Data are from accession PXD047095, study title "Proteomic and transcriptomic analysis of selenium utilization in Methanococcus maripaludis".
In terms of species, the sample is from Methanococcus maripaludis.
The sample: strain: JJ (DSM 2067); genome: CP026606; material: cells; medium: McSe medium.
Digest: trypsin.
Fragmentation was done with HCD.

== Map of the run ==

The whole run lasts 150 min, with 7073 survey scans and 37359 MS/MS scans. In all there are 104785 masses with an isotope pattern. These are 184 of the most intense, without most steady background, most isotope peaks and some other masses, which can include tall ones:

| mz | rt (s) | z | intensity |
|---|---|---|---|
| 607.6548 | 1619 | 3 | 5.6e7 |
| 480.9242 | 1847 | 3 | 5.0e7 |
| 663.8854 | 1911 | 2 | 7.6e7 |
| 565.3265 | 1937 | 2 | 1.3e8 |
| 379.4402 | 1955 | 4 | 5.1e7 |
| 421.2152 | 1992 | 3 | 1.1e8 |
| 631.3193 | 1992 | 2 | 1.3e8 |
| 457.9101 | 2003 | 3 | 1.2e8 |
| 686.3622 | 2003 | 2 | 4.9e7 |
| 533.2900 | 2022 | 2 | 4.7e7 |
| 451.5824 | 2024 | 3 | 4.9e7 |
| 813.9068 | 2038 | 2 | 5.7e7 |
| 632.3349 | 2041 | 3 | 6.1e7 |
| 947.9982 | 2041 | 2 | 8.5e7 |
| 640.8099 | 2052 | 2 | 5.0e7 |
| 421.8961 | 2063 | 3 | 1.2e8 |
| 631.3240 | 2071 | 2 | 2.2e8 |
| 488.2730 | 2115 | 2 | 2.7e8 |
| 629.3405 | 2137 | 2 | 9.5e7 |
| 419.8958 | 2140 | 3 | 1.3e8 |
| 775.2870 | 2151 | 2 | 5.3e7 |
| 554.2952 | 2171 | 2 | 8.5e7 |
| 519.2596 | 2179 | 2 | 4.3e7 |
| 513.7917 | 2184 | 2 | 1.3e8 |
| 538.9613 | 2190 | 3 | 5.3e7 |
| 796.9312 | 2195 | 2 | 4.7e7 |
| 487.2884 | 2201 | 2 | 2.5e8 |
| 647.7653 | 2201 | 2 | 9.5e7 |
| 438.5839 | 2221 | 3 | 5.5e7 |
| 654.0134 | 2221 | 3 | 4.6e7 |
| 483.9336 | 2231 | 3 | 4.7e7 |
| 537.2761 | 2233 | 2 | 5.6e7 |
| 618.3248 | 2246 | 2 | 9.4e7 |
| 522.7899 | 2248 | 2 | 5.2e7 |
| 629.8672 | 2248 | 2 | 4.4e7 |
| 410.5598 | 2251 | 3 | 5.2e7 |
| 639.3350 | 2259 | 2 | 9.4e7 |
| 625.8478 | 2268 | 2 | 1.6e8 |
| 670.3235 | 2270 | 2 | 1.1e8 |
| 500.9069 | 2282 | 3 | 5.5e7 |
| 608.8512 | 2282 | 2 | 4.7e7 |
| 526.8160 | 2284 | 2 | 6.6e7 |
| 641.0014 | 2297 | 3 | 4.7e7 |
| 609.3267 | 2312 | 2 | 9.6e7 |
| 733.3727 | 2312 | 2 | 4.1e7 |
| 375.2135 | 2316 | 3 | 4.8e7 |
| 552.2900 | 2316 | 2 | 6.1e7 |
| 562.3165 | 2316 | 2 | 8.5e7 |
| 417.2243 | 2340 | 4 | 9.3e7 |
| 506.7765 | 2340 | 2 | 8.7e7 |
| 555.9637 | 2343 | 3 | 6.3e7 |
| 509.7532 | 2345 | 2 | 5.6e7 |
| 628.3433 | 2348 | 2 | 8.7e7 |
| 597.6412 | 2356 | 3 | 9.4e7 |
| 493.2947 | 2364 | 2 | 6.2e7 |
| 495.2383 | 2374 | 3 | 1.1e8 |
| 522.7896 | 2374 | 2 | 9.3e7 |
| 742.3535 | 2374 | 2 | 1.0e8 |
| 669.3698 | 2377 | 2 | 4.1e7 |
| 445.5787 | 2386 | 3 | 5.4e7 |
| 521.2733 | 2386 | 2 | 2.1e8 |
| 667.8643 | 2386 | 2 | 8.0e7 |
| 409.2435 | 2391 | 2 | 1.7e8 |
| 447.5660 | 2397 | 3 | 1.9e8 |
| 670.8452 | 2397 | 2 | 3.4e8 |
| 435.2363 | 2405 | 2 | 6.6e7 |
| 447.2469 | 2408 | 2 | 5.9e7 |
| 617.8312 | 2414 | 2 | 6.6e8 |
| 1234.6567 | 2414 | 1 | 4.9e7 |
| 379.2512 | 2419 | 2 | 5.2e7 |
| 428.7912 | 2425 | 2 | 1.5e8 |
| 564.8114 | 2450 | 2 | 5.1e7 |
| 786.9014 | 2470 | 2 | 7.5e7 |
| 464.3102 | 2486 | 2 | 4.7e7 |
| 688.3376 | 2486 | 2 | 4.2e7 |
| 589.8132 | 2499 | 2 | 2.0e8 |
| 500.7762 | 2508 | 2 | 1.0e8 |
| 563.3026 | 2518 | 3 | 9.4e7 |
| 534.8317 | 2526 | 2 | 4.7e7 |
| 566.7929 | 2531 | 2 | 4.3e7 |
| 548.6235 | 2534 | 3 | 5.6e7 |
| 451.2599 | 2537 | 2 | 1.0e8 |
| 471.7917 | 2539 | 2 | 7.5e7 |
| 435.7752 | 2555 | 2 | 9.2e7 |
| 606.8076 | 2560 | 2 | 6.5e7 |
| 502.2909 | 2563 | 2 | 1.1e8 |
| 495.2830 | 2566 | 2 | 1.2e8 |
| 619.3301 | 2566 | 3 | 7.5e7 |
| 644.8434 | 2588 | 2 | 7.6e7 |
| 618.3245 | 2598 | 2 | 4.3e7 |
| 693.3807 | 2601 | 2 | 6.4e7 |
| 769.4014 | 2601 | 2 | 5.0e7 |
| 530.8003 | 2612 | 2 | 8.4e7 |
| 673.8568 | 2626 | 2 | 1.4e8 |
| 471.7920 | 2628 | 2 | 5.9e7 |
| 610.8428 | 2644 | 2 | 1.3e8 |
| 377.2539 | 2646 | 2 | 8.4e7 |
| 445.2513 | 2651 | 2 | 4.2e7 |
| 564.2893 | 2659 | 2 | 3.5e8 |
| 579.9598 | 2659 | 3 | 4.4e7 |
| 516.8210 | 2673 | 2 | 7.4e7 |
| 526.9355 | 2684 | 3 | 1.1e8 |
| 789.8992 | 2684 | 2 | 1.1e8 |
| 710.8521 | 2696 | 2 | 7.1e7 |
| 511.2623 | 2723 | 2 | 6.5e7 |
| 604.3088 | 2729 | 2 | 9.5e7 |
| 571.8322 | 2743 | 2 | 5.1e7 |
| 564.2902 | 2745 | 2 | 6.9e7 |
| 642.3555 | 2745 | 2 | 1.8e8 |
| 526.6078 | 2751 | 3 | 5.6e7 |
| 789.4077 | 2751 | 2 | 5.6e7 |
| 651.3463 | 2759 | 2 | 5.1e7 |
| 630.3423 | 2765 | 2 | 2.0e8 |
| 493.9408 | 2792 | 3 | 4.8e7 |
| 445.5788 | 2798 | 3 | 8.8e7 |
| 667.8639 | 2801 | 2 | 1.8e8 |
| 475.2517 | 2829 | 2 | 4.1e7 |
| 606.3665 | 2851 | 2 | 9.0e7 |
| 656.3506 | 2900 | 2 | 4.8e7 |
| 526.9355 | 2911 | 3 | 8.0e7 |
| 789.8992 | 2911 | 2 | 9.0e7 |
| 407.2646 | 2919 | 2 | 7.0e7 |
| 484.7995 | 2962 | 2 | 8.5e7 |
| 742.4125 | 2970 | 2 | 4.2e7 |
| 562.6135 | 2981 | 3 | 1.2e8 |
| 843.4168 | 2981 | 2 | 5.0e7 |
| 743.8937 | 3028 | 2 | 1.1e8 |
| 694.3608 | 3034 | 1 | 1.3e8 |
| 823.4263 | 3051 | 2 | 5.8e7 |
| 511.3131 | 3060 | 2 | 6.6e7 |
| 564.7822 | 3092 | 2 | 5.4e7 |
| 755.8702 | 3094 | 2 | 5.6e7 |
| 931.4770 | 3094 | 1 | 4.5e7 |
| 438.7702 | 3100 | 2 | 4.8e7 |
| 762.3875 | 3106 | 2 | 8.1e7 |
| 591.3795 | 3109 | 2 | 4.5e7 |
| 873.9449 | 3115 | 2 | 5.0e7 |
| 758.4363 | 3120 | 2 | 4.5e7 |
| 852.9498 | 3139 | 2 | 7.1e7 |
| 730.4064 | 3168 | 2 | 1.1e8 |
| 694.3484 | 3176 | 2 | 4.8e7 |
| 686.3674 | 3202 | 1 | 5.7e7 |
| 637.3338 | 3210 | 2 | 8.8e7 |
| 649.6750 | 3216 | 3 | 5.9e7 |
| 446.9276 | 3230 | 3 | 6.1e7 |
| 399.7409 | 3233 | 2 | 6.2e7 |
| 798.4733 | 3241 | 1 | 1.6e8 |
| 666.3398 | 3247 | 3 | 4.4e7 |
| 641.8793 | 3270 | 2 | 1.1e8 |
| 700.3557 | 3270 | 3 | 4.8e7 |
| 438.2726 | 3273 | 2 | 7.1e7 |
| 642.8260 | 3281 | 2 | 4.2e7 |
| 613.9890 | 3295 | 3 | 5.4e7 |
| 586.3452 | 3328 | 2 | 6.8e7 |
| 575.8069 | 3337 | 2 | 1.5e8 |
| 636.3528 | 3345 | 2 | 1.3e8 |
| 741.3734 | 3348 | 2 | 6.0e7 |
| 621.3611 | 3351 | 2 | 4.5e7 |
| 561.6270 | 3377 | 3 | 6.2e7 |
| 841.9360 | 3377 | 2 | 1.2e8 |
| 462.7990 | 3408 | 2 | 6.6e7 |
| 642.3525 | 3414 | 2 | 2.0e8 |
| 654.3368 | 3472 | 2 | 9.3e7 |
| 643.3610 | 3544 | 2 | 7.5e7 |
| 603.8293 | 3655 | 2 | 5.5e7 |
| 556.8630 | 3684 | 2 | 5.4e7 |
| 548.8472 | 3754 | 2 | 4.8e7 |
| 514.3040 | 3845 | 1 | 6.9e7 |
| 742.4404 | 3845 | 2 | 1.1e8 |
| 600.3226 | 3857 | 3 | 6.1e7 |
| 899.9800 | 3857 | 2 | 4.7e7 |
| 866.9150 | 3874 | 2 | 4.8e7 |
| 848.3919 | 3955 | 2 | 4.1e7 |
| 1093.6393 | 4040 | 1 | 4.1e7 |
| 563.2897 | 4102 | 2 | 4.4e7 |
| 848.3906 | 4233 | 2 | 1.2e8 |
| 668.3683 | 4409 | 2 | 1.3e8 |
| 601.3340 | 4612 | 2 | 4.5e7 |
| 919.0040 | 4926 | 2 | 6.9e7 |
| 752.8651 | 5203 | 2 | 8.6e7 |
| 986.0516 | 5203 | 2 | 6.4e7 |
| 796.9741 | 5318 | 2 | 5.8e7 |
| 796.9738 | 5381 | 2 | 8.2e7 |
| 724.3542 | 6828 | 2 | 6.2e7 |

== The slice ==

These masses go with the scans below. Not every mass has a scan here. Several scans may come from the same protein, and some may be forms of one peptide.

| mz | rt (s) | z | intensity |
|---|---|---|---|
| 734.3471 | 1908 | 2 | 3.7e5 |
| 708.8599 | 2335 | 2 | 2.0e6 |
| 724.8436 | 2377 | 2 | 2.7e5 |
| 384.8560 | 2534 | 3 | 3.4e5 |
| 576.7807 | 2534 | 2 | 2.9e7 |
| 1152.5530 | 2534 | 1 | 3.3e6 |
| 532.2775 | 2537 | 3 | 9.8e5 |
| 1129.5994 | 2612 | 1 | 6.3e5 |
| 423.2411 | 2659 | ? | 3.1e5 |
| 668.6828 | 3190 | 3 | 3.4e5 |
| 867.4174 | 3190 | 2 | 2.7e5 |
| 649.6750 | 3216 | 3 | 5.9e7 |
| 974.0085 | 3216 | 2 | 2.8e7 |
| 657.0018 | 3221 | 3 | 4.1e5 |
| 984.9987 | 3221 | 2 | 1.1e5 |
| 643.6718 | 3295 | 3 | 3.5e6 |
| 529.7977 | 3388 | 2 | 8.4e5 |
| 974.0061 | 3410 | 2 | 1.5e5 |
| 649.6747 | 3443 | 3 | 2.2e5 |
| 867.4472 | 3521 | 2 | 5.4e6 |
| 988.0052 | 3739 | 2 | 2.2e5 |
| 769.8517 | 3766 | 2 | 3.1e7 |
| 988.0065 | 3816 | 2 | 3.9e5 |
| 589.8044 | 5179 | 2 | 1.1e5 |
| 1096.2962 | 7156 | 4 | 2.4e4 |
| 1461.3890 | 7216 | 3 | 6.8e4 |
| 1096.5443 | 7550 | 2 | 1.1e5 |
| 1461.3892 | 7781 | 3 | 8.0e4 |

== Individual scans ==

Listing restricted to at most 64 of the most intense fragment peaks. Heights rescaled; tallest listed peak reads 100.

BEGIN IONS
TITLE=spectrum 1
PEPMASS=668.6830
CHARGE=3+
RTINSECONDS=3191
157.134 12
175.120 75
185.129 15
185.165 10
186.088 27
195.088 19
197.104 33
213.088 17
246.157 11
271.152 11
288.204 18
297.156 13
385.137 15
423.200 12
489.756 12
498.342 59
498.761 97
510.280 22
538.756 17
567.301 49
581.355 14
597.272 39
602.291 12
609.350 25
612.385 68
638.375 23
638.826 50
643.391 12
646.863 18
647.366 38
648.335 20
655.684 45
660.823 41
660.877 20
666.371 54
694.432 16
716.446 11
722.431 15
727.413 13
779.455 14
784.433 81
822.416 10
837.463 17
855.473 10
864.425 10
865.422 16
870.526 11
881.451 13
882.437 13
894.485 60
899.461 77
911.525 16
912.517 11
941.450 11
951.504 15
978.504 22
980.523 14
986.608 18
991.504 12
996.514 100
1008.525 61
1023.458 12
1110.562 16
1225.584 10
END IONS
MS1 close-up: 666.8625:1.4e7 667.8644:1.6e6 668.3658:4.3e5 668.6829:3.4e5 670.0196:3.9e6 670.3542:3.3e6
Ion assignments: [(175.120, "y1 +R"), (288.204, "y2 +I"), (498.342, "y4 +PI"), (612.385, "y5 +N"), (727.413, "y6 +D"), (784.433, "y7 +G"), (899.461, "y8 +D"), (996.514, "y9 +P"), (498.761, "y9^2+"), (1110.562, "y10 +N"), (1225.584, "y11 +D"), (271.152, "b2 +(+57.02)-GR"), (567.301, "b5 +PAQ"), (666.371, "b6 +V"), (779.455, "b7 +L"), (894.485, "b8 +D"), (1008.525, "b9 +N"), (881.451, "y8-H2O"), (882.437, "y8-NH3"), (978.504, "y9-H2O"), (489.756, "y9-H2O^2+"), (991.504, "b9-NH3"), (602.291, "b11-NH3^2+"), (638.375, "a6"), (213.088, "int. PD"), (297.156, "int. PAQ"), (385.137, "int. PDGD")]
Call: (+57.02)-GRPAQVLDNPDGDNPIIR - 70%

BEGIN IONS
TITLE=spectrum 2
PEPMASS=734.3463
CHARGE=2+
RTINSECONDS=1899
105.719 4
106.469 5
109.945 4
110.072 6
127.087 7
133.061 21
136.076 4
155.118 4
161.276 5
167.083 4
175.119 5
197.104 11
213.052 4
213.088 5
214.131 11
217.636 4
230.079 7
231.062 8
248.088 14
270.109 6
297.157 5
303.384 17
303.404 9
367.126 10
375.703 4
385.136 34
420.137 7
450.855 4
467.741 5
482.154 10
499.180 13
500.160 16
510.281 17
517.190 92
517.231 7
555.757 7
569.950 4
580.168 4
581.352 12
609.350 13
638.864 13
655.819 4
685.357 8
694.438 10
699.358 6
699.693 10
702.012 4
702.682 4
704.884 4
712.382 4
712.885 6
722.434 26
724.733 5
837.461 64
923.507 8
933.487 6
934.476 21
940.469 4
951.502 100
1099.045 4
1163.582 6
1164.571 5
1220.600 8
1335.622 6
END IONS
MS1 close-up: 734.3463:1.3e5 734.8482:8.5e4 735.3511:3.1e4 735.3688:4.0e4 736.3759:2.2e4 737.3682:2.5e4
Ion assignments: [(133.061, "y1 +N"), (248.088, "y2 +D"), (420.137, "y4 +DG"), (517.190, "y5 +P"), (214.131, "b2 +GR"), (510.281, "b5 +PAQ"), (609.350, "b6 +V"), (722.434, "b7 +L"), (837.461, "b8 +D"), (951.502, "b9 +N"), (1163.582, "b11 +PD"), (1220.600, "b12 +G"), (1335.622, "b13 +D"), (230.079, "y2-H2O"), (231.062, "y2-NH3"), (499.180, "y5-H2O"), (500.160, "y5-NH3"), (197.104, "b2-NH3"), (933.487, "b9-H2O"), (934.476, "b9-NH3"), (467.741, "b9-NH3^2+"), (581.352, "a6"), (694.438, "a7"), (923.507, "a9"), (213.088, "int. PD"), (270.109, "int. PDG"), (297.157, "int. PAQ"), (385.136, "int. PDGD")]
Call: GRPAQVLDNPDGDN - 99%

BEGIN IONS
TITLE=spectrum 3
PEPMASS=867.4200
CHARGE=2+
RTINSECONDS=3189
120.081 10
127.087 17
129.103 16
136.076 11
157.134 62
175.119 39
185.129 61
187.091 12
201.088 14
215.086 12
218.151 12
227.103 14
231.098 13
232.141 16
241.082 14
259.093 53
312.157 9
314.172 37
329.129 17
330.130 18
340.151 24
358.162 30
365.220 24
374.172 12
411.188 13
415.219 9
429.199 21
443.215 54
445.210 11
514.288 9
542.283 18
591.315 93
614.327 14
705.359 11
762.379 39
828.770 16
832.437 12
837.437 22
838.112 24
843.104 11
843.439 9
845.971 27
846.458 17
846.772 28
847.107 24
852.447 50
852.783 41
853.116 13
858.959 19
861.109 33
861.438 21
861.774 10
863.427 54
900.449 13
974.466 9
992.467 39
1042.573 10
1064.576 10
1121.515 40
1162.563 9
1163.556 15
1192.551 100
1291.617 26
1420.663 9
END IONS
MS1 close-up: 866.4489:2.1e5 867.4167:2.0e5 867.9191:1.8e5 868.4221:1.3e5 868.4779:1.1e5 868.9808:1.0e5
Ion assignments: [(218.151, "y2 +AK"), (365.220, "y3 +F"), (591.315, "y5 +PE"), (705.359, "y6 +N"), (762.379, "y7 +G"), (863.427, "y8 +T"), (992.467, "y9 +E"), (1121.515, "y10 +E"), (1192.551, "y11 +A"), (1291.617, "y12 +V"), (1420.663, "y13 +E"), (185.129, "b2 +AI"), (314.172, "b3 +E"), (443.215, "b4 +E"), (542.283, "b5 +V"), (129.103, "y1-H2O"), (974.466, "y9-H2O"), (157.134, "a2"), (415.219, "a4"), (514.288, "a5"), (201.088, "int. AE"), (227.103, "int. PE"), (231.098, "int. ET"), (241.082, "int. EE-H2O"), (259.093, "int. EE"), (330.130, "int. AEE"), (340.151, "int. EEV-H2O"), (358.162, "int. EEV"), (374.172, "int. PEF"), (429.199, "int. EEVA"), (445.210, "int. PEFA"), (120.081, "immonium F")]
Call: AIEEVAEETGNPEFAK - 99%

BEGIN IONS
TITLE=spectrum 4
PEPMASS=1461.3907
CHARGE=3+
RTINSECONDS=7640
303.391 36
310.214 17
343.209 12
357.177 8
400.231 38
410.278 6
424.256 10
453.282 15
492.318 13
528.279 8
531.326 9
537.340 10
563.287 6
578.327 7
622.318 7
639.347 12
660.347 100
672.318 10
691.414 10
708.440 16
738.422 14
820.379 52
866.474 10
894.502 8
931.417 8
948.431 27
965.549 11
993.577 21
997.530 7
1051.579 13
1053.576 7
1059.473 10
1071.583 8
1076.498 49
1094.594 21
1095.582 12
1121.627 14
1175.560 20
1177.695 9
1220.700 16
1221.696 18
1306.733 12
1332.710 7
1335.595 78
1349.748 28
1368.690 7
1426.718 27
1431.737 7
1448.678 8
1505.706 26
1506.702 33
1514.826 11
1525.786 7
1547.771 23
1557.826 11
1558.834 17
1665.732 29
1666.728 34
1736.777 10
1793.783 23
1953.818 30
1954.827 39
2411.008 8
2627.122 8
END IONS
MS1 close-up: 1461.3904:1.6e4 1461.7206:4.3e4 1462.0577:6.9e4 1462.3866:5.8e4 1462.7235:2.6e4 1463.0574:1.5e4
Ion assignments: [(343.209, "y3 +APR"), (400.231, "y4 +G"), (563.287, "y5 +Y"), (660.347, "y6 +P"), (820.379, "y7 +C(+57.02)"), (948.431, "y8 +Q"), (1076.498, "y9 +Q"), (1175.560, "y10 +V"), (1335.595, "y11 +C(+57.02)"), (1448.678, "y12 +I"), (1505.706, "y13 +G"), (1665.732, "y14 +C(+57.02)"), (1736.777, "y15 +A"), (1793.783, "y16 +G"), (1953.818, "y17 +C(+57.02)"), (2411.008, "y21"), (537.340, "b6"), (708.440, "b7 +K(+43.01)"), (894.502, "b9 +GE"), (993.577, "b10 +V"), (1121.627, "b11 +Q"), (1220.700, "b12 +V"), (1349.748, "b13 +E"), (931.417, "y8-NH3"), (1059.473, "y9-NH3"), (691.414, "b7-NH3"), (1332.710, "b13-NH3"), (310.214, "int. PIV"), (357.177, "int. EVQ"), (453.282, "int. PLAK(+43.01)"), (639.347, "int. PLAK(+43.01)GE"), (1221.696, "b12 isotope"), (1506.702, "y13 isotope"), (1666.728, "y14 isotope"), (1954.827, "y17 isotope")]
Call: AAIPLAK(+43.01)GEVQVEPIVVTIDENVC(+57.02)GAC(+57.02)GIC(+57.02)VQQC(+57.02)PYGAPR - 90%

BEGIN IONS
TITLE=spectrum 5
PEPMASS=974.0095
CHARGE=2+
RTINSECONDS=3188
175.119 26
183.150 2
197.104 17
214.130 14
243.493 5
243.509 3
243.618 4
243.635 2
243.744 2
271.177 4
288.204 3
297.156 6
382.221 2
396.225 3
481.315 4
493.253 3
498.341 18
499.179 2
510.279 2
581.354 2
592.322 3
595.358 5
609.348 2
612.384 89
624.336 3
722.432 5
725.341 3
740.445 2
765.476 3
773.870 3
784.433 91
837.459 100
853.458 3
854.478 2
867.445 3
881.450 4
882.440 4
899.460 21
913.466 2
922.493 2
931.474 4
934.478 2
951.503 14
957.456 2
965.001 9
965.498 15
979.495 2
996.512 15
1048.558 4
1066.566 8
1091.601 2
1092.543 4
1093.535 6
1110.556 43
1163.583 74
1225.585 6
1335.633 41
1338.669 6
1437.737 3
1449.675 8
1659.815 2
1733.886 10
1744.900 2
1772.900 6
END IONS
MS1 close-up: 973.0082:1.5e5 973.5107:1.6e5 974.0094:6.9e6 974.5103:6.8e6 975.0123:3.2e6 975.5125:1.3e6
Compared with scan 2, this peptide measures about 479.33 Da heavier. Recurring here: scan 2's b2, b5, b6, b7, b8, b9, b11 and b13. Moved by the same mass: that scan's y1 to 612.384 (y5 here), y4 to 899.460 (y8 here), y5 to 996.512 (y9 here).
Ion assignments: [(175.119, "y1 +R"), (288.204, "y2 +I"), (498.341, "y4 +PI"), (612.384, "y5 +N"), (784.433, "y7 +GD"), (899.460, "y8 +D"), (996.512, "y9 +P"), (1110.556, "y10 +N"), (1225.585, "y11 +D"), (1338.669, "y12 +L"), (1437.737, "y13 +V"), (1733.886, "y16 +PAQ"), (867.445, "y16^2+"), (214.130, "b2 +GR"), (382.221, "b4 +PA"), (510.279, "b5 +Q"), (609.348, "b6 +V"), (722.432, "b7 +L"), (837.459, "b8 +D"), (951.503, "b9 +N"), (1048.558, "b10 +P"), (1163.583, "b11 +D"), (1335.633, "b13 +GD"), (1449.675, "b14 +N"), (725.341, "b14^2+"), (773.870, "b15^2+ +P"), (1659.815, "b16 +I"), (1772.900, "b17 +I"), (271.177, "y2-NH3"), (481.315, "y4-NH3"), (595.358, "y5-NH3"), (881.450, "y8-H2O"), (882.440, "y8-NH3"), (979.495, "y9-NH3"), (1092.543, "y10-H2O"), (1093.535, "y10-NH3"), (197.104, "b2-NH3"), (493.253, "b5-NH3"), (592.322, "b6-NH3"), (934.478, "b9-NH3"), (581.354, "a6"), (1744.900, "a17"), (965.001, "parent-H2O^2+"), (965.498, "parent-NH3^2+"), (297.156, "int. PAQ"), (396.225, "int. PAQV"), (499.179, "int. PDGDN"), (624.336, "int. PAQVLD")]
Call: GRPAQVLDNPDGDNPIIR - 99%

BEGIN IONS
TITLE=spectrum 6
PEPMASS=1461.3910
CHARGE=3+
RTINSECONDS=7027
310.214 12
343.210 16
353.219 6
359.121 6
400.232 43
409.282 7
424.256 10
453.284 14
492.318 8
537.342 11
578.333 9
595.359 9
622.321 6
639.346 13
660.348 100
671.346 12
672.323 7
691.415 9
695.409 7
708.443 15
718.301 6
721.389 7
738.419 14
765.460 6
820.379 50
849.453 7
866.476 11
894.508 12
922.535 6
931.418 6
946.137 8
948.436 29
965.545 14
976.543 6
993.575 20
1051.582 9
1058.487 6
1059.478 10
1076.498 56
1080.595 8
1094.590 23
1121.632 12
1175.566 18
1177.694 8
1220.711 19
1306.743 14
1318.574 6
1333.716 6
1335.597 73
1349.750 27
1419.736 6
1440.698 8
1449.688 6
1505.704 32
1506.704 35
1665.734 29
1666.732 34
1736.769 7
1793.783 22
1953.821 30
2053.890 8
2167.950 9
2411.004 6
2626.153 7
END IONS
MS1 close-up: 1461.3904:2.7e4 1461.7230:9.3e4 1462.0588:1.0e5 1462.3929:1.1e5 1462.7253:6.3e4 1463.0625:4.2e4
Same precursor as scan 4, but 10 min earlier. The peaks in common include scan 4's y10, y11, y13, y14, y15, y16, y17 and y21.
Ion assignments: [(343.210, "y3 +APR"), (400.232, "y4 +G"), (660.348, "y6 +PY"), (820.379, "y7 +C(+57.02)"), (948.436, "y8 +Q"), (1076.498, "y9 +Q"), (1175.566, "y10 +V"), (1335.597, "y11 +C(+57.02)"), (1505.704, "y13 +GI"), (1665.734, "y14 +C(+57.02)"), (1736.769, "y15 +A"), (1793.783, "y16 +G"), (1953.821, "y17 +C(+57.02)"), (2411.004, "y21"), (353.219, "b4"), (537.342, "b6 +LA"), (708.443, "b7 +K(+43.01)"), (765.460, "b8 +G"), (894.508, "b9 +E"), (993.575, "b10 +V"), (1121.632, "b11 +Q"), (1220.711, "b12 +V"), (1349.750, "b13 +E"), (931.418, "y8-NH3"), (1059.478, "y9-NH3"), (1318.574, "y11-NH3"), (691.415, "b7-NH3"), (976.543, "b10-NH3"), (310.214, "int. PIV"), (359.121, "int. DEN"), (409.282, "int. PIVV"), (453.284, "int. PLAK(+43.01)"), (639.346, "int. PLAK(+43.01)GE"), (1506.704, "y13 isotope"), (1666.732, "y14 isotope")]
Call: AAIPLAK(+43.01)GEVQVEPIVVTIDENVC(+57.02)GAC(+57.02)GIC(+57.02)VQQC(+57.02)PYGAPR - 90%

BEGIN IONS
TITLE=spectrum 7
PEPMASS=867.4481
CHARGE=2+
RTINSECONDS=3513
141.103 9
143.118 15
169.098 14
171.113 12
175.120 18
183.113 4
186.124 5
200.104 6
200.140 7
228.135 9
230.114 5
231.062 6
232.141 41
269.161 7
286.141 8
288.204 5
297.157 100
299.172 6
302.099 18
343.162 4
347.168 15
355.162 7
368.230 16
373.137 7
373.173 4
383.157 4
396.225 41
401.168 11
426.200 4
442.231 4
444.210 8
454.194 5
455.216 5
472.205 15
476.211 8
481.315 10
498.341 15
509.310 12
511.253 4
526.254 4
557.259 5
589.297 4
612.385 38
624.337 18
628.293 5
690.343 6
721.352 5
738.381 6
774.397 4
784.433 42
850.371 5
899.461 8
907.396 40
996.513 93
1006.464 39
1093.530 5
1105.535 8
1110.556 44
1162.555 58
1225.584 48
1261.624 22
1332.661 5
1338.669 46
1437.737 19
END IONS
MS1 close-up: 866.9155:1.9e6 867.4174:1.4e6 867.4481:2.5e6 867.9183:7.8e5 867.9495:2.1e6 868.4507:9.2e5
Against scan 5, this peptide measures about 213.12 Da lighter. Recurring here: scan 5's y5, y7, y8, y9, y10, y11, y12 and y13. Shifted by that mass: that scan's b4 to 169.098 (b2 here), b5 to 297.157 (b3 here), b6 to 396.225 (b4 here), b7 to 509.310 (b5 here), b8 to 624.337 (b6 here).
Ion assignments: [(175.120, "y1 +R"), (288.204, "y2 +I"), (498.341, "y4 +PI"), (612.385, "y5 +N"), (784.433, "y7 +GD"), (899.461, "y8 +D"), (996.513, "y9 +P"), (1110.556, "y10 +N"), (1225.584, "y11 +D"), (1338.669, "y12 +L"), (1437.737, "y13 +V"), (169.098, "b2 +PA"), (297.157, "b3 +Q"), (396.225, "b4 +V"), (509.310, "b5 +L"), (624.337, "b6 +D"), (738.381, "b7 +N"), (481.315, "y4-NH3"), (1093.530, "y10-NH3"), (774.397, "y14-H2O^2+"), (721.352, "b7-NH3"), (141.103, "a2"), (269.161, "a3"), (368.230, "a4"), (200.104, "int. AQ"), (200.140, "int. QV-CO"), (228.135, "int. QV"), (299.172, "int. AQV"), (343.162, "int. LDN"), (442.231, "int. VLDN")]
Call: PAQVLDNPDGDNPIIR - 99%

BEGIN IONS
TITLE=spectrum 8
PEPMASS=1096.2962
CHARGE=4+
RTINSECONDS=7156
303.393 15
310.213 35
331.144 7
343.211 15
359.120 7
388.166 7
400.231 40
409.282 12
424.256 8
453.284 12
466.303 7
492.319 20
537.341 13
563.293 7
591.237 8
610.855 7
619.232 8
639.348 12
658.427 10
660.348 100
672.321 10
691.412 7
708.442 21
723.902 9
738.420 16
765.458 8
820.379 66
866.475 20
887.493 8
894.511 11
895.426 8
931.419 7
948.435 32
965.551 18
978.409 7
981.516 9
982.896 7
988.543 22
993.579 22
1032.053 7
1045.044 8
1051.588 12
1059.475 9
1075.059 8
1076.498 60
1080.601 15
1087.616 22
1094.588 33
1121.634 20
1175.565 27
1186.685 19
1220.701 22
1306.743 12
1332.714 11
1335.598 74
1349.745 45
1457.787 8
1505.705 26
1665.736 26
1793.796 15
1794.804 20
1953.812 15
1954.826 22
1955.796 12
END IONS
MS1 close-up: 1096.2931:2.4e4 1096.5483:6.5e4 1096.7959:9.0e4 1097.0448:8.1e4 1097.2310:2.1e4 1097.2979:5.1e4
The same neutral mass as scan 6, in a different charge state, but 2 min later. Recurring here: scan 6's y8, y9, y10, y11, y13, y14, y16 and y17.
Ion assignments: [(343.211, "y3 +APR"), (400.231, "y4 +G"), (563.293, "y5 +Y"), (660.348, "y6 +P"), (820.379, "y7 +C(+57.02)"), (948.435, "y8 +Q"), (1076.498, "y9 +Q"), (1175.565, "y10 +V"), (1335.598, "y11 +C(+57.02)"), (1505.705, "y13 +GI"), (1665.736, "y14 +C(+57.02)"), (1793.796, "y16 +GA"), (1953.812, "y17 +C(+57.02)"), (466.303, "b5"), (537.341, "b6 +A"), (708.442, "b7 +K(+43.01)"), (765.458, "b8 +G"), (894.511, "b9 +E"), (993.579, "b10 +V"), (1121.634, "b11 +Q"), (1220.701, "b12 +V"), (610.855, "b12^2+"), (1349.745, "b13 +E"), (723.902, "b14^2+ +P"), (931.419, "y8-NH3"), (1059.475, "y9-NH3"), (691.412, "b7-NH3"), (1332.714, "b13-NH3"), (310.213, "int. PIV"), (331.144, "int. C(+57.02)GI"), (359.120, "int. DEN"), (388.166, "int. C(+57.02)VQ"), (409.282, "int. PIVV"), (453.284, "int. PLAK(+43.01)"), (639.348, "int. PLAK(+43.01)GE"), (1794.804, "y16 isotope"), (1954.826, "y17 isotope")]
Call: AAIPLAK(+43.01)GEVQVEPIVVTIDENVC(+57.02)GAC(+57.02)GIC(+57.02)VQQC(+57.02)PYGAPR - 90%

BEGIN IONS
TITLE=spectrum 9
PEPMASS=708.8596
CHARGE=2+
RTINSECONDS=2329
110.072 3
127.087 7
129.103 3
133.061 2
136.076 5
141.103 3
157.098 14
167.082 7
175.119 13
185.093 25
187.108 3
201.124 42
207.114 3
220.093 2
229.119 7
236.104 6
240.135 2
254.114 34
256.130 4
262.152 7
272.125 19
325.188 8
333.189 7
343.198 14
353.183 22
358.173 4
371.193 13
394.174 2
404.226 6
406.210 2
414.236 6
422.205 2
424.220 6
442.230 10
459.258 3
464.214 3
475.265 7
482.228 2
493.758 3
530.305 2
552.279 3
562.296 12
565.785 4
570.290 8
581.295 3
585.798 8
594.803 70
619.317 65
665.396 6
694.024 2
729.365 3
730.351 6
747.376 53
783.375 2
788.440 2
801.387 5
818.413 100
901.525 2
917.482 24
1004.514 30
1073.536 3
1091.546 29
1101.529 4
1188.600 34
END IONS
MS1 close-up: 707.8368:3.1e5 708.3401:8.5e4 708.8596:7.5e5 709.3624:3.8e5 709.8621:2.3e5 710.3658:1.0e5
Ion assignments: [(175.119, "y1 +R"), (262.152, "y2 +S"), (333.189, "y3 +A"), (404.226, "y4 +A"), (475.265, "y5 +A"), (562.296, "y6 +S"), (619.317, "y7 +G"), (747.376, "y8 +Q"), (818.413, "y9 +A"), (917.482, "y10 +V"), (1004.514, "y11 +S"), (1091.546, "y12 +S"), (1188.600, "y13 +P"), (594.803, "y13^2+"), (229.119, "b2 +DI"), (729.365, "y8-H2O"), (730.351, "y8-NH3"), (801.387, "y9-NH3"), (493.758, "y11-H2O^2+"), (1073.536, "y12-H2O"), (585.798, "y13-H2O^2+"), (482.228, "b5-H2O"), (581.295, "b6-H2O"), (201.124, "a2"), (157.098, "int. PS-CO"), (167.082, "int. PS-H2O"), (185.093, "int. PS"), (187.108, "int. SV"), (254.114, "int. PSS-H2O"), (272.125, "int. PSS"), (371.193, "int. PSSV"), (442.230, "int. PSSVA"), (570.290, "int. PSSVAQ")]
Call: DIPSSVAQGSAAASR - 99%

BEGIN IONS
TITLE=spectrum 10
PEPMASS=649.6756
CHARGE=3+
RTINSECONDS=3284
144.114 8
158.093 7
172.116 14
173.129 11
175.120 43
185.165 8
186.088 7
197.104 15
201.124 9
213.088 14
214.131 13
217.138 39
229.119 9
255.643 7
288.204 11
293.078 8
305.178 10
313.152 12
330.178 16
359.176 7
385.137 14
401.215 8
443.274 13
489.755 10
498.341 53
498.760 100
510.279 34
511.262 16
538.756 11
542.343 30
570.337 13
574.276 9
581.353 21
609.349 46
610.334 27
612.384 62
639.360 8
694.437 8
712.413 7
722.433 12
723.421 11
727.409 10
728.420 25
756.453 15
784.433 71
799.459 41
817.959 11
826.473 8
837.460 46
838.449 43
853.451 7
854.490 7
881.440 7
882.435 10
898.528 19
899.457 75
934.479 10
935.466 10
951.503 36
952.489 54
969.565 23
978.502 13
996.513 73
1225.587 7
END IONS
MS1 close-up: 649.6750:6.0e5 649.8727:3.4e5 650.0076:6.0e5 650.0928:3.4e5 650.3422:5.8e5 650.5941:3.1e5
Same neutral mass as scan 5, in a different charge state, but 2 min later. The peaks in common include scan 5's y1, y2, y4, y5, y7, y8, y9 and y11.
Ion assignments: [(175.120, "y1 +R"), (288.204, "y2 +I"), (498.341, "y4 +PI"), (612.384, "y5 +N"), (727.409, "y6 +D"), (784.433, "y7 +G"), (899.457, "y8 +D"), (996.513, "y9 +P"), (498.760, "y9^2+"), (1225.587, "y11 +DN"), (214.131, "b2 +GR"), (510.279, "b5 +PAQ"), (255.643, "b5^2+"), (609.349, "b6 +V"), (305.178, "b6^2+"), (722.433, "b7 +L"), (837.460, "b8 +D"), (951.503, "b9 +N"), (158.093, "y1-NH3"), (882.435, "y8-NH3"), (978.502, "y9-H2O"), (489.755, "y9-H2O^2+"), (197.104, "b2-NH3"), (934.479, "b9-NH3"), (581.353, "a6"), (694.437, "a7"), (201.124, "int. LD-CO"), (213.088, "int. PD"), (229.119, "int. LD"), (385.137, "int. PDGD")]
Call: GRPAQVLDNPDGDNPIIR - 99%

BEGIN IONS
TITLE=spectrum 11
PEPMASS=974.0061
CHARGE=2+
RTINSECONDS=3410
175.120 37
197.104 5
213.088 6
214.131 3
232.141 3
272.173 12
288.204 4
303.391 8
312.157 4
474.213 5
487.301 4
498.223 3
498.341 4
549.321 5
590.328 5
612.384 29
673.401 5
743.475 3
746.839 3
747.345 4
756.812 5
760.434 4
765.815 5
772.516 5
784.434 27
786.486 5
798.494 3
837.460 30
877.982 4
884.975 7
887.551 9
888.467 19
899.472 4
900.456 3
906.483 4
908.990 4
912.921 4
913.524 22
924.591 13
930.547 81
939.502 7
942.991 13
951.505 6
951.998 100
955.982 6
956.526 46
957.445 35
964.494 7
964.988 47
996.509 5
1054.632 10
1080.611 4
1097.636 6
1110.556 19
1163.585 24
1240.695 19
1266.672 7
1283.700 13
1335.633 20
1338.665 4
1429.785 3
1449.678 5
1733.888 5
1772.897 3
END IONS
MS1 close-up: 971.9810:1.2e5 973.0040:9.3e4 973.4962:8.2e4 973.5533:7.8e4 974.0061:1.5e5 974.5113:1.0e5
Same precursor as scan 5, but 4 min later. Shared peaks include that scan's y2, y4, y5, y7, y9, y10, y12 and y16.
Ion assignments: [(175.120, "y1 +R"), (288.204, "y2 +I"), (498.341, "y4 +PI"), (612.384, "y5 +N"), (784.434, "y7 +GD"), (996.509, "y9 +PD"), (1110.556, "y10 +N"), (1338.665, "y12 +LD"), (1733.888, "y16"), (214.131, "b2 +GR"), (837.460, "b8"), (951.505, "b9 +N"), (1163.585, "b11 +PD"), (1335.633, "b13 +GD"), (1449.678, "b14 +N"), (1772.897, "b17 +PII"), (197.104, "b2-NH3")]
Call: GRPAQVLDNPDGDNPIIR - 99%

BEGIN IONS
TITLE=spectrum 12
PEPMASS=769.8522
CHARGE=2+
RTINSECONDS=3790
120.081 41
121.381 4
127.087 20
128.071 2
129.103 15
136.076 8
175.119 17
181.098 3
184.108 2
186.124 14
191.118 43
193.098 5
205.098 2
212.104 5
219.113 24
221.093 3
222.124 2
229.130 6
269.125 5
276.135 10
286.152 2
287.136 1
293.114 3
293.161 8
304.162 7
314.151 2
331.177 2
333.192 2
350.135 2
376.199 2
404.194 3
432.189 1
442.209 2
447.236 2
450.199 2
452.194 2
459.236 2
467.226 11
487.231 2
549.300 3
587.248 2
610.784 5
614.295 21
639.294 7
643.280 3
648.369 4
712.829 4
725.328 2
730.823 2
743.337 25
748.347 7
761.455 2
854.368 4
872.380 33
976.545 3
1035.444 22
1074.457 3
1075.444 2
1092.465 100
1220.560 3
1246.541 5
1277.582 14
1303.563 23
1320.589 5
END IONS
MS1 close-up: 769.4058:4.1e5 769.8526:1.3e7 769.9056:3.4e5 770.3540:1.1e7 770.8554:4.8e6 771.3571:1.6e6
Ion assignments: no ion series assigned
Call: none found

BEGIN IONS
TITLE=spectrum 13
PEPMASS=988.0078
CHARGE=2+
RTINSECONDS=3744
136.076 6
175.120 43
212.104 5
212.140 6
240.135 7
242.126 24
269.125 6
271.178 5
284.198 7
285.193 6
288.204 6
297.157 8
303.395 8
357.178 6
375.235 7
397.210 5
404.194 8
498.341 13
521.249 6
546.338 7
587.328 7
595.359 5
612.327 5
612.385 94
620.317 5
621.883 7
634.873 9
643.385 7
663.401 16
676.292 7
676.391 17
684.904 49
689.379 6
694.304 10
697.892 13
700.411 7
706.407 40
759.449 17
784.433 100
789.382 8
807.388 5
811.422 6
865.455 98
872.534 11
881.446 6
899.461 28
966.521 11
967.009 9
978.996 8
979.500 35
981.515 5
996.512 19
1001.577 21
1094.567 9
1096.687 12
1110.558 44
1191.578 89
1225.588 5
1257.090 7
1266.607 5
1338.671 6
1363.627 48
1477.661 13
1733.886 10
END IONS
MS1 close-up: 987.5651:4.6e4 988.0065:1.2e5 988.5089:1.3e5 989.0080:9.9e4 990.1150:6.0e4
Compared with scan 10, the neutral mass is about 28.00 Da heavier. Shared peaks include scan 10's y1, y2, y4, y5, y7, y8, y9 and y11. Shifted by that mass: that scan's b2 to 242.126, b8 to 865.455, b9 to 979.500.
Ion assignments: [(175.120, "y1 +R"), (288.204, "y2 +I"), (498.341, "y4 +PI"), (612.385, "y5 +N"), (784.433, "y7 +GD"), (899.461, "y8 +D"), (996.512, "y9 +P"), (1110.558, "y10 +N"), (1225.588, "y11 +D"), (1338.671, "y12 +L"), (1733.886, "y16"), (242.126, "b2 +(+27.99)-GR"), (865.455, "b8"), (979.500, "b9 +N"), (1191.578, "b11 +PD"), (1363.627, "b13 +GD"), (1477.661, "b14 +N"), (271.178, "y2-NH3"), (595.359, "y5-NH3"), (881.446, "y8-H2O"), (521.249, "b5-NH3"), (620.317, "b6-NH3"), (978.996, "parent-H2O^2+"), (212.104, "int. NP"), (297.157, "int. PAQ")]
Call: (+27.99)-GRPAQVLDNPDGDNPIIR - 85%

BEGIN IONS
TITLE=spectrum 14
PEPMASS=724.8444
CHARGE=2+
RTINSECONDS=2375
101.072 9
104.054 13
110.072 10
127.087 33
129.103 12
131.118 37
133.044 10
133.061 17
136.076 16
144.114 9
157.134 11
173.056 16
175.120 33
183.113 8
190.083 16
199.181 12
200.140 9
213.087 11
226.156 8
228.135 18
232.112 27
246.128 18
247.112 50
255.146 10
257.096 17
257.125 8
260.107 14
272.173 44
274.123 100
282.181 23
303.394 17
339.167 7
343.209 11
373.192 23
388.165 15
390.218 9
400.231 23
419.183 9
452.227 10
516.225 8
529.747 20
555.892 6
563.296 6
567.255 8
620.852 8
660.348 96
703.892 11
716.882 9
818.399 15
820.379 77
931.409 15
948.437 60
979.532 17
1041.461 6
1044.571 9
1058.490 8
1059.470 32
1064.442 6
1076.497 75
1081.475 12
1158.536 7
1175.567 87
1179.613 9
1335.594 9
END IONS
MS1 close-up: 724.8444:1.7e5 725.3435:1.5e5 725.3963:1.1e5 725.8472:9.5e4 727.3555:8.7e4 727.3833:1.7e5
Against scan 4, this peptide measures about 2933.48 Da lighter. Recurring here: that scan's y4, y5, y6, y7, y8, y9, y10 and y11.
Ion assignments: [(175.120, "y1 +R"), (272.173, "y2 +P"), (343.209, "y3 +A"), (400.231, "y4 +G"), (563.296, "y5 +Y"), (660.348, "y6 +P"), (820.379, "y7 +C(+57.02)"), (948.437, "y8 +Q"), (1076.497, "y9 +Q"), (1175.567, "y10 +V"), (1335.594, "y11 +C(+57.02)"), (274.123, "b2 +IC(+57.02)"), (373.192, "b3 +V"), (255.146, "y2-NH3"), (931.409, "y8-NH3"), (1059.470, "y9-NH3"), (1158.536, "y10-NH3"), (246.128, "a2"), (200.140, "int. VQ-CO"), (228.135, "int. VQ"), (232.112, "int. C(+57.02)V-CO"), (257.125, "int. QQ"), (260.107, "int. C(+57.02)V"), (388.165, "int. C(+57.02)VQ"), (516.225, "int. C(+57.02)VQQ"), (101.072, "immonium Q"), (133.044, "immonium C(cam)"), (136.076, "immonium Y")]
Call: IC(+57.02)VQQC(+57.02)PYGAPR - 99%

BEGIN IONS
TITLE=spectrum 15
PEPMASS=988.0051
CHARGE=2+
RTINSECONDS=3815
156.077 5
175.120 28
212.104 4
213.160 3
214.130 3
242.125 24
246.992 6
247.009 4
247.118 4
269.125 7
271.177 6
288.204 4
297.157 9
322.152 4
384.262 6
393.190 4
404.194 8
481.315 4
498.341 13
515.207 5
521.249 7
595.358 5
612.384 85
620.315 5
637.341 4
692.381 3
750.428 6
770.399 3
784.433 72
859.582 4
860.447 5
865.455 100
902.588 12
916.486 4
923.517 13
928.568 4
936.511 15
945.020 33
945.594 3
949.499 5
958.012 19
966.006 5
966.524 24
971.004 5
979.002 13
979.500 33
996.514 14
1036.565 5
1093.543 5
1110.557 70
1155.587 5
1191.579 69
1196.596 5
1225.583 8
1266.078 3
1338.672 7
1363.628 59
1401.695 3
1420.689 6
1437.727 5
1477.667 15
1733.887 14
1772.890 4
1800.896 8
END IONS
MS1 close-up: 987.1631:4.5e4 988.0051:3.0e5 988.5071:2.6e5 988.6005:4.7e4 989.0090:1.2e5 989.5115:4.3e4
Same precursor as scan 13. The peaks in common include that scan's y4, y5, y7, y9, y10, y11, y12 and y16.
Ion assignments: [(175.120, "y1 +R"), (288.204, "y2 +I"), (498.341, "y4 +PI"), (612.384, "y5 +N"), (784.433, "y7 +GD"), (996.514, "y9 +PD"), (1110.557, "y10 +N"), (1225.583, "y11 +D"), (1338.672, "y12 +L"), (1437.727, "y13 +V"), (1733.887, "y16 +PAQ"), (242.125, "b2 +(+27.99)-GR"), (637.341, "b6"), (750.428, "b7 +L"), (865.455, "b8 +D"), (979.500, "b9 +N"), (1191.579, "b11 +PD"), (1363.628, "b13 +GD"), (1477.667, "b14 +N"), (1800.896, "b17 +PII"), (271.177, "y2-NH3"), (384.262, "y3-NH3"), (481.315, "y4-NH3"), (595.358, "y5-NH3"), (322.152, "b3-NH3"), (393.190, "b4-NH3"), (521.249, "b5-NH3"), (620.315, "b6-NH3"), (214.130, "a2"), (1772.890, "a17"), (979.002, "parent-H2O^2+"), (212.104, "int. NP"), (213.160, "int. VL"), (297.157, "int. PAQ")]
Call: (+27.99)-GRPAQVLDNPDGDNPIIR - 85%

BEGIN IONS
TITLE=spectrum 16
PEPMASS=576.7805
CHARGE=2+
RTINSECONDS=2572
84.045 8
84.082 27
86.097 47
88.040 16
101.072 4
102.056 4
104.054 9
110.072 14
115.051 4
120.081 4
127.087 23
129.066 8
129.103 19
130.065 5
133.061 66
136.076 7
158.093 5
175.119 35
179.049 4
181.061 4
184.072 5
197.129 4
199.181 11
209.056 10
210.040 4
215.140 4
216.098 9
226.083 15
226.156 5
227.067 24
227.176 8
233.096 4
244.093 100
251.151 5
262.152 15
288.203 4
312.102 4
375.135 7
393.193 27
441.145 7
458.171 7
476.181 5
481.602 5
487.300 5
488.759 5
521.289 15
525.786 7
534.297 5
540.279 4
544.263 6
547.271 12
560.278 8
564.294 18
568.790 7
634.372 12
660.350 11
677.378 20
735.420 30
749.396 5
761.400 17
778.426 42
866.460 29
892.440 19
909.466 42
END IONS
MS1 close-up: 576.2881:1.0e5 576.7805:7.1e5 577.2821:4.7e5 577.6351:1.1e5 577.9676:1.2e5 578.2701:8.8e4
Ion assignments: [(175.119, "y1 +R"), (262.152, "y2 +S"), (393.193, "y3 +M"), (564.294, "y4 +K(+43.01)"), (677.378, "y5 +L"), (778.426, "y6 +T"), (909.466, "y7 +M"), (244.093, "b2 +DQ"), (375.135, "b3 +M"), (476.181, "b4 +T"), (158.093, "y1-NH3"), (547.271, "y4-NH3"), (660.350, "y5-NH3"), (761.400, "y6-NH3"), (892.440, "y7-NH3"), (226.083, "b2-H2O"), (227.067, "b2-NH3"), (458.171, "b4-H2O"), (88.040, "a1"), (216.098, "a2"), (197.129, "int. TL-H2O"), (215.140, "int. TL"), (233.096, "int. MT"), (84.045, "immonium Q-NH3"), (86.097, "immonium L/I"), (101.072, "immonium Q"), (104.054, "immonium M")]
Call: DQMTLK(+43.01)MSR - 90%

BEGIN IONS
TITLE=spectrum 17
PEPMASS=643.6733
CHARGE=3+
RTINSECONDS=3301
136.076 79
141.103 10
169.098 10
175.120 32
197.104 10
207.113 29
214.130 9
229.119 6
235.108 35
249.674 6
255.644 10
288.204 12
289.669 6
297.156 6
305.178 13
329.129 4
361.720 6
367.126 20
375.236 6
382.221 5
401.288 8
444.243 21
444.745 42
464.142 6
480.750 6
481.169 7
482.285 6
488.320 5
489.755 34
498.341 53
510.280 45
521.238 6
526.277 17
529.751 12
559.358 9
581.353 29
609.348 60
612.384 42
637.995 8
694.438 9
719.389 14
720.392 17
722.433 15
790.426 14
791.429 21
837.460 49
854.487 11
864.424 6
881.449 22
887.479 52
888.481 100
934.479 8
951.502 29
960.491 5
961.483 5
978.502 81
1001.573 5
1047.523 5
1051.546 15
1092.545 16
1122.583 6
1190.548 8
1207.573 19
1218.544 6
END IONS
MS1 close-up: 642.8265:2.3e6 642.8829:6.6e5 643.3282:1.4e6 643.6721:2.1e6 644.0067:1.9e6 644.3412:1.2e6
Ion assignments: [(175.120, "y1 +R"), (288.204, "y2 +I"), (401.288, "y3 +I"), (498.341, "y4 +P"), (249.674, "y4^2+"), (612.384, "y5 +N"), (881.449, "y8 +D(-18.01)GD"), (978.502, "y9 +P"), (489.755, "y9^2+"), (1092.545, "y10 +N"), (1207.573, "y11 +D"), (214.130, "b2 +GR"), (382.221, "b4 +PA"), (510.280, "b5 +Q"), (255.644, "b5^2+"), (609.348, "b6 +V"), (305.178, "b6^2+"), (722.433, "b7 +L"), (361.720, "b7^2+"), (837.460, "b8 +D"), (951.502, "b9 +N"), (864.424, "y8-NH3"), (960.491, "y9-H2O"), (961.483, "y9-NH3"), (480.750, "y9-H2O^2+"), (1190.548, "y11-NH3"), (197.104, "b2-NH3"), (934.479, "b9-NH3"), (482.285, "a5"), (581.353, "a6"), (694.438, "a7"), (637.995, "parent-NH3^3+"), (141.103, "int. PA-CO"), (169.098, "int. PA"), (229.119, "int. LD"), (297.156, "int. PAQ"), (367.126, "int. PD(-18.01)GD"), (481.169, "int. PD(-18.01)GDN")]
Call: GRPAQVLDNPD(-18.01)GDNPIIR - 45%; or GRPAQVLDNPDGD(-18.01)NPIIR - 40%
The peaks do not settle the modification site.

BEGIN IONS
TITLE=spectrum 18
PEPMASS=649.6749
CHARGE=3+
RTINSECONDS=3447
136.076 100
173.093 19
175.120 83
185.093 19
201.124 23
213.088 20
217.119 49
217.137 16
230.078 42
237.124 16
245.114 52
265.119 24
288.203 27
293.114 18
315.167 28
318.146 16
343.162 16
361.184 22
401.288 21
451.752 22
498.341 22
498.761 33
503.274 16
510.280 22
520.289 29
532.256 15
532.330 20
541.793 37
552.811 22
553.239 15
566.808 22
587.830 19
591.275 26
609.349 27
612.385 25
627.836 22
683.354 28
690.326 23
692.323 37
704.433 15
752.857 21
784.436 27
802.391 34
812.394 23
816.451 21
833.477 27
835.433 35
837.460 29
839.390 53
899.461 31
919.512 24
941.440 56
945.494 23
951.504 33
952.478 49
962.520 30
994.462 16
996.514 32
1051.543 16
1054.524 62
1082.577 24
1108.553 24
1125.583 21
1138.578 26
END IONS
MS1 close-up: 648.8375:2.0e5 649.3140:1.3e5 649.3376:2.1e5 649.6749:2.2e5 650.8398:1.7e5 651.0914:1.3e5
Same neutral mass as scan 5, at another charge, but 4 min later. Shared peaks include scan 5's b9, y1, y2, y4, y5, y7, y8 and y9.
Ion assignments: [(175.120, "y1 +R"), (288.203, "y2 +I"), (401.288, "y3 +I"), (498.341, "y4 +P"), (612.385, "y5 +N"), (784.436, "y7 +GD"), (899.461, "y8 +D"), (996.514, "y9 +P"), (498.761, "y9^2+"), (945.494, "y17^2+"), (510.280, "b5"), (609.349, "b6 +V"), (837.460, "b8 +LD"), (951.504, "b9 +N"), (343.162, "int. LDN")]
Call: GRPAQVLDNPDGDNPIIR - 99%

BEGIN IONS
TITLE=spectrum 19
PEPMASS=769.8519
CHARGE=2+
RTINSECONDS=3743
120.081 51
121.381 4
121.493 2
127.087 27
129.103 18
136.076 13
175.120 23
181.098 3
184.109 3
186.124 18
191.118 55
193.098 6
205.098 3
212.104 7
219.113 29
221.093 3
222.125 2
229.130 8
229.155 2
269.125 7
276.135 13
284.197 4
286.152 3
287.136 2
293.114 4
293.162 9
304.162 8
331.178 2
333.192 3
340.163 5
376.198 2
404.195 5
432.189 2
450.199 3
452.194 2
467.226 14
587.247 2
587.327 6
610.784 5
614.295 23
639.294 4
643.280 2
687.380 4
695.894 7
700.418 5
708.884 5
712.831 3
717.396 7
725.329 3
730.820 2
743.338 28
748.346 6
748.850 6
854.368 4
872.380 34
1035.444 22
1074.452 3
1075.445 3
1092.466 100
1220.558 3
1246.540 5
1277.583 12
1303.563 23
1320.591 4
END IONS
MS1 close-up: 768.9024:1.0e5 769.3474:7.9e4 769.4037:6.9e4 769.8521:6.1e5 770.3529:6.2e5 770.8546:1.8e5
Ion assignments: no ion series assigned
Call: no peptide assigned

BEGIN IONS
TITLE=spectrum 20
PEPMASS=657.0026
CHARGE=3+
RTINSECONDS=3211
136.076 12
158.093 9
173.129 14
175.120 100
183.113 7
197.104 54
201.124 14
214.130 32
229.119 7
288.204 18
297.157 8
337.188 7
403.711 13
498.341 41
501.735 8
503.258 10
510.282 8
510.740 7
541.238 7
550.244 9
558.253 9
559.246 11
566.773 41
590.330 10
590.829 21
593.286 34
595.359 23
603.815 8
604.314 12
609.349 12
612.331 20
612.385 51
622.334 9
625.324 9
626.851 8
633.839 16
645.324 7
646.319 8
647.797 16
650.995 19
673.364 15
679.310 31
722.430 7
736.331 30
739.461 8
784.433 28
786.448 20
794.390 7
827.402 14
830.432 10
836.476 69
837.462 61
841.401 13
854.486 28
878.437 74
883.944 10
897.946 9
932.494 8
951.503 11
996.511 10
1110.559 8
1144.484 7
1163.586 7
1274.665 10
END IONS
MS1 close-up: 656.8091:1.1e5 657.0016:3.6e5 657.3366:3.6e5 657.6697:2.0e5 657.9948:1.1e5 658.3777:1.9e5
Against scan 10, this peptide measures about 21.98 Da heavier. Recurring here: scan 10's b7, b8, b9, y1, y2, y4, y5 and y7.
Ion assignments: [(175.120, "y1 +R"), (288.204, "y2 +I"), (498.341, "y4 +PI"), (612.385, "y5 +N"), (784.433, "y7 +GD"), (566.773, "y10^2+ +NPD(+21.98)"), (794.390, "y14^2+"), (878.437, "y16^2+ +PA"), (214.130, "b2 +GR"), (510.282, "b5 +PAQ"), (609.349, "b6 +V"), (722.430, "b7 +L"), (837.462, "b8 +D"), (951.503, "b9 +N"), (593.286, "b11^2+ +PD(+21.98)"), (679.310, "b13^2+ +GD"), (736.331, "b14^2+ +N"), (841.401, "b16^2+ +PI"), (897.946, "b17^2+ +I"), (158.093, "y1-NH3"), (595.359, "y5-NH3"), (197.104, "b2-NH3"), (650.995, "parent-H2O^3+"), (201.124, "int. LD-CO"), (229.119, "int. LD"), (297.157, "int. PAQ")]
Call: GRPAQVLDNPDGDNPIIR with a sodium ion in place of a proton (+21.982 Da) (unlocalised) - 90%

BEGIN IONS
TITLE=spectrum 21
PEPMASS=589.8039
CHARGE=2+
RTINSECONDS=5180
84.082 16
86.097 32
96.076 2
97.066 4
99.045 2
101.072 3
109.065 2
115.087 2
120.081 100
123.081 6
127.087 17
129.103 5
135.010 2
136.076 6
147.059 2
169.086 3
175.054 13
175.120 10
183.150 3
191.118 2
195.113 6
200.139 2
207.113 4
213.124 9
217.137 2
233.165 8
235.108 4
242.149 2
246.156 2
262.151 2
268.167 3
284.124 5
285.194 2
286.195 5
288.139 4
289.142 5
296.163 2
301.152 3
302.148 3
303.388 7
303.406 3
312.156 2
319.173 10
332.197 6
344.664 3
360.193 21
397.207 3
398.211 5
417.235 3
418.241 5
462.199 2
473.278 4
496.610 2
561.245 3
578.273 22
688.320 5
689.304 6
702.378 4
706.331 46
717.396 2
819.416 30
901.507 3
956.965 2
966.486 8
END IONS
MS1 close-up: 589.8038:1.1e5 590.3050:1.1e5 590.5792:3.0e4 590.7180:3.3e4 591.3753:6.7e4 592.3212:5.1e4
Ion assignments: [(175.120, "y1 +R"), (262.151, "y2 +S"), (319.173, "y3 +G"), (418.241, "y4 +V"), (578.273, "y5 +C(+57.02)"), (706.331, "y6 +Q"), (819.416, "y7 +I"), (966.486, "y8 +F"), (213.124, "b2 +(+27.99)-IA"), (360.193, "b3 +F"), (473.278, "b4 +I"), (302.148, "y3-NH3"), (561.245, "y5-NH3"), (688.320, "y6-H2O"), (689.304, "y6-NH3"), (344.664, "y6-H2O^2+"), (195.113, "b2-H2O"), (332.197, "a3"), (242.149, "int. IQ"), (86.097, "immonium L/I"), (101.072, "immonium Q"), (120.081, "immonium F")]
Call: (+27.99)-IAFIQC(+57.02)VGSR - 90%

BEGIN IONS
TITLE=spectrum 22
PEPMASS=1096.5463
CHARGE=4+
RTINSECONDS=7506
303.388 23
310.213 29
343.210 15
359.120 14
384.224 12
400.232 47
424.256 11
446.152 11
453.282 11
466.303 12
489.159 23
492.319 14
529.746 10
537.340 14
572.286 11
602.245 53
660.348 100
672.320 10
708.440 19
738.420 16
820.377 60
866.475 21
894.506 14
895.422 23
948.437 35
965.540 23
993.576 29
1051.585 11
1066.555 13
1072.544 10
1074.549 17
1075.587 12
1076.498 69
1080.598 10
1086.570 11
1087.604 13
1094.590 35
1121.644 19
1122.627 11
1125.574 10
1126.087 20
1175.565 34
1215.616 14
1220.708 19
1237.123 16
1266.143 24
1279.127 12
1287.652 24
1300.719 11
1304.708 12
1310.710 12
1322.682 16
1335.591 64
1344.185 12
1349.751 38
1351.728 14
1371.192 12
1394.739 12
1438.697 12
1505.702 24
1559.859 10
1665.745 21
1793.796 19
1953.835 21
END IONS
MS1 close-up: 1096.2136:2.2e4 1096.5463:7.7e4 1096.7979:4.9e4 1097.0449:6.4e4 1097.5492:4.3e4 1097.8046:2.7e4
Ion assignments: [(343.210, "y3 +APR"), (400.232, "y4 +G"), (660.348, "y6 +PY"), (820.377, "y7 +C(+57.02)"), (948.437, "y8 +Q"), (1076.498, "y9 +Q"), (1175.565, "y10 +V"), (1335.591, "y11 +C(+57.02)"), (1505.702, "y13 +GI"), (1665.745, "y14 +C(+57.02)"), (1793.796, "y16 +GA"), (1953.835, "y17 +C(+57.02)"), (466.303, "b5"), (537.340, "b6 +A"), (1122.627, "b11"), (310.213, "int. PIV"), (359.120, "int. DEN")]
Call: AAIPLAKGE(+43.99)VQVEPIVVTIDENVC(+57.02)GAC(+57.02)GIC(+57.02)VQQC(+57.02)PYGAPR - 30%

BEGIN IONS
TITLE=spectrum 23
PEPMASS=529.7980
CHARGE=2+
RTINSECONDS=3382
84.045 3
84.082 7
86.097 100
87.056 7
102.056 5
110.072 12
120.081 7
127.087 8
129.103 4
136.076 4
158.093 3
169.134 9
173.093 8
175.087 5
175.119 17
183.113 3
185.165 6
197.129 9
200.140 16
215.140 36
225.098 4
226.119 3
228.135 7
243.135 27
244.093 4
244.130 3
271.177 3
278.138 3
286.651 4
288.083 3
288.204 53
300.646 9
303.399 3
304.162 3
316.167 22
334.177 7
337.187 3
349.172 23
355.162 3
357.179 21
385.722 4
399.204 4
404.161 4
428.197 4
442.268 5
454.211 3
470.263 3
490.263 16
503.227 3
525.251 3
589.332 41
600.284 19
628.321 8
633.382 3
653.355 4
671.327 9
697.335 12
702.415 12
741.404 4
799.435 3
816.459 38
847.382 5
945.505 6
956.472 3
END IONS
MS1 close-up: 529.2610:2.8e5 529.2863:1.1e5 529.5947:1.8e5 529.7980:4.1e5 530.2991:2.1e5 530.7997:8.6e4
Ion assignments: [(175.119, "y1 +R"), (288.204, "y2 +L"), (490.263, "y4 +SD"), (589.332, "y5 +V"), (702.415, "y6 +I"), (816.459, "y7 +N"), (945.505, "y8 +E"), (243.135, "b2 +LE"), (357.179, "b3 +N"), (470.263, "b4 +I"), (158.093, "y1-NH3"), (271.177, "y2-NH3"), (799.435, "y7-NH3"), (215.140, "a2"), (442.268, "a4"), (200.140, "int. NI-CO"), (228.135, "int. NI"), (244.093, "int. EN"), (84.045, "immonium E-H2O"), (86.097, "immonium L/I"), (87.056, "immonium N"), (102.056, "immonium E")]
Call: LENIVSDLR - 99%

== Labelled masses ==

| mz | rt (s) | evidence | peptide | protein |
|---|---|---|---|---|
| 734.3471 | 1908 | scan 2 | GRPAQVLDNPDGDN | hdrA |
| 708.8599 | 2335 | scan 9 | DIPSSVAQGSAAASR | hdrA |
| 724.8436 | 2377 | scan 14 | IC(+57.02)VQQC(+57.02)PYGAPR | hdrA |
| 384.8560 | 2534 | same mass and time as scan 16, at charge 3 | DQMTLK(+43.01)MSR | rpl10 |
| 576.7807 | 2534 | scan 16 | DQMTLK(+43.01)MSR | rpl10 |
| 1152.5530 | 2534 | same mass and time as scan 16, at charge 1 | DQMTLK(+43.01)MSR | rpl10 |
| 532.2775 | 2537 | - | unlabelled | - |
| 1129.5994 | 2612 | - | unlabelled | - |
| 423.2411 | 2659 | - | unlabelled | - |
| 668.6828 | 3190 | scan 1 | (+57.02)-GRPAQVLDNPDGDNPIIR (uncertain) | hdrA, if the peptide is right |
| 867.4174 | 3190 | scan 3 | AIEEVAEETGNPEFAK | rpl10 |
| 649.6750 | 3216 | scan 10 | GRPAQVLDNPDGDNPIIR | hdrA |
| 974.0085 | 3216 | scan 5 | GRPAQVLDNPDGDNPIIR | hdrA |
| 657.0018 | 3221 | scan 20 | GRPAQVLDNPDGDNPIIR and a sodium ion in place of a proton (+21.982 Da), position not fixed by the fragments | hdrA |
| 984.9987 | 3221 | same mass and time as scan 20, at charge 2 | GRPAQVLDNPDGDNPIIR, carrying a sodium ion in place of a proton (+21.982 Da) at an undetermined site | hdrA |
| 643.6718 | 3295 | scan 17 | GRPAQVLDNPD(-18.01)GDNPIIR (site uncertain) | hdrA |
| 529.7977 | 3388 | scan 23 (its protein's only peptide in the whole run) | LENIVSDLR | MoaA/NifB/PqqE/SkfB family radical SAM enzyme (A0A2L1CBH7) (rests on one peptide) |
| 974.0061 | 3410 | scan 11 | GRPAQVLDNPDGDNPIIR | hdrA |
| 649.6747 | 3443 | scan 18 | GRPAQVLDNPDGDNPIIR | hdrA |
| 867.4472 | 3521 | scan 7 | PAQVLDNPDGDNPIIR | hdrA |
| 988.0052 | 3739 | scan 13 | (+27.99)-GRPAQVLDNPDGDNPIIR | hdrA |
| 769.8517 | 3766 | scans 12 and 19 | unlabelled | - |
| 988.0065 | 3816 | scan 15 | (+27.99)-GRPAQVLDNPDGDNPIIR | hdrA |
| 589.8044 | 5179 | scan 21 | (+27.99)-IAFIQC(+57.02)VGSR | hdrA |
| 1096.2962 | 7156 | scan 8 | AAIPLAK(+43.01)GEVQVEPIVVTIDENVC(+57.02)GAC(+57.02)GIC(+57.02)VQQC(+57.02)PYGAPR | hdrA |
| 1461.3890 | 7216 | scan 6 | AAIPLAK(+43.01)GEVQVEPIVVTIDENVC(+57.02)GAC(+57.02)GIC(+57.02)VQQC(+57.02)PYGAPR | hdrA |
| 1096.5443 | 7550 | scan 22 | AAIPLAKGE(+43.99)VQVEPIVVTIDENVC(+57.02)GAC(+57.02)GIC(+57.02)VQQC(+57.02)PYGAPR (only a guess) | hdrA, if the peptide is right |
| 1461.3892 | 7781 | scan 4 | AAIPLAK(+43.01)GEVQVEPIVVTIDENVC(+57.02)GAC(+57.02)GIC(+57.02)VQQC(+57.02)PYGAPR | hdrA |

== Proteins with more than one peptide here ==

- Scans 2, 4, 5, 6, 7, 8, 9, 10, 11, 13, 14, 15, 17, 18, 20 and 21: 7 peptides of CoB--CoM heterodisulfide reductase iron-sulfur subunit A (hdrA, A0A2L1C897). These scans cover residues 381-390, 455-472 and 546-600 of its 654 residues. Scans 1 and 22 may belong here too.
- Scans 3 and 16: 2 peptides of Large ribosomal subunit protein uL10 (rpl10, Q6M0L1). These scans cover residues 53-61 and 68-83 of its 335 residues.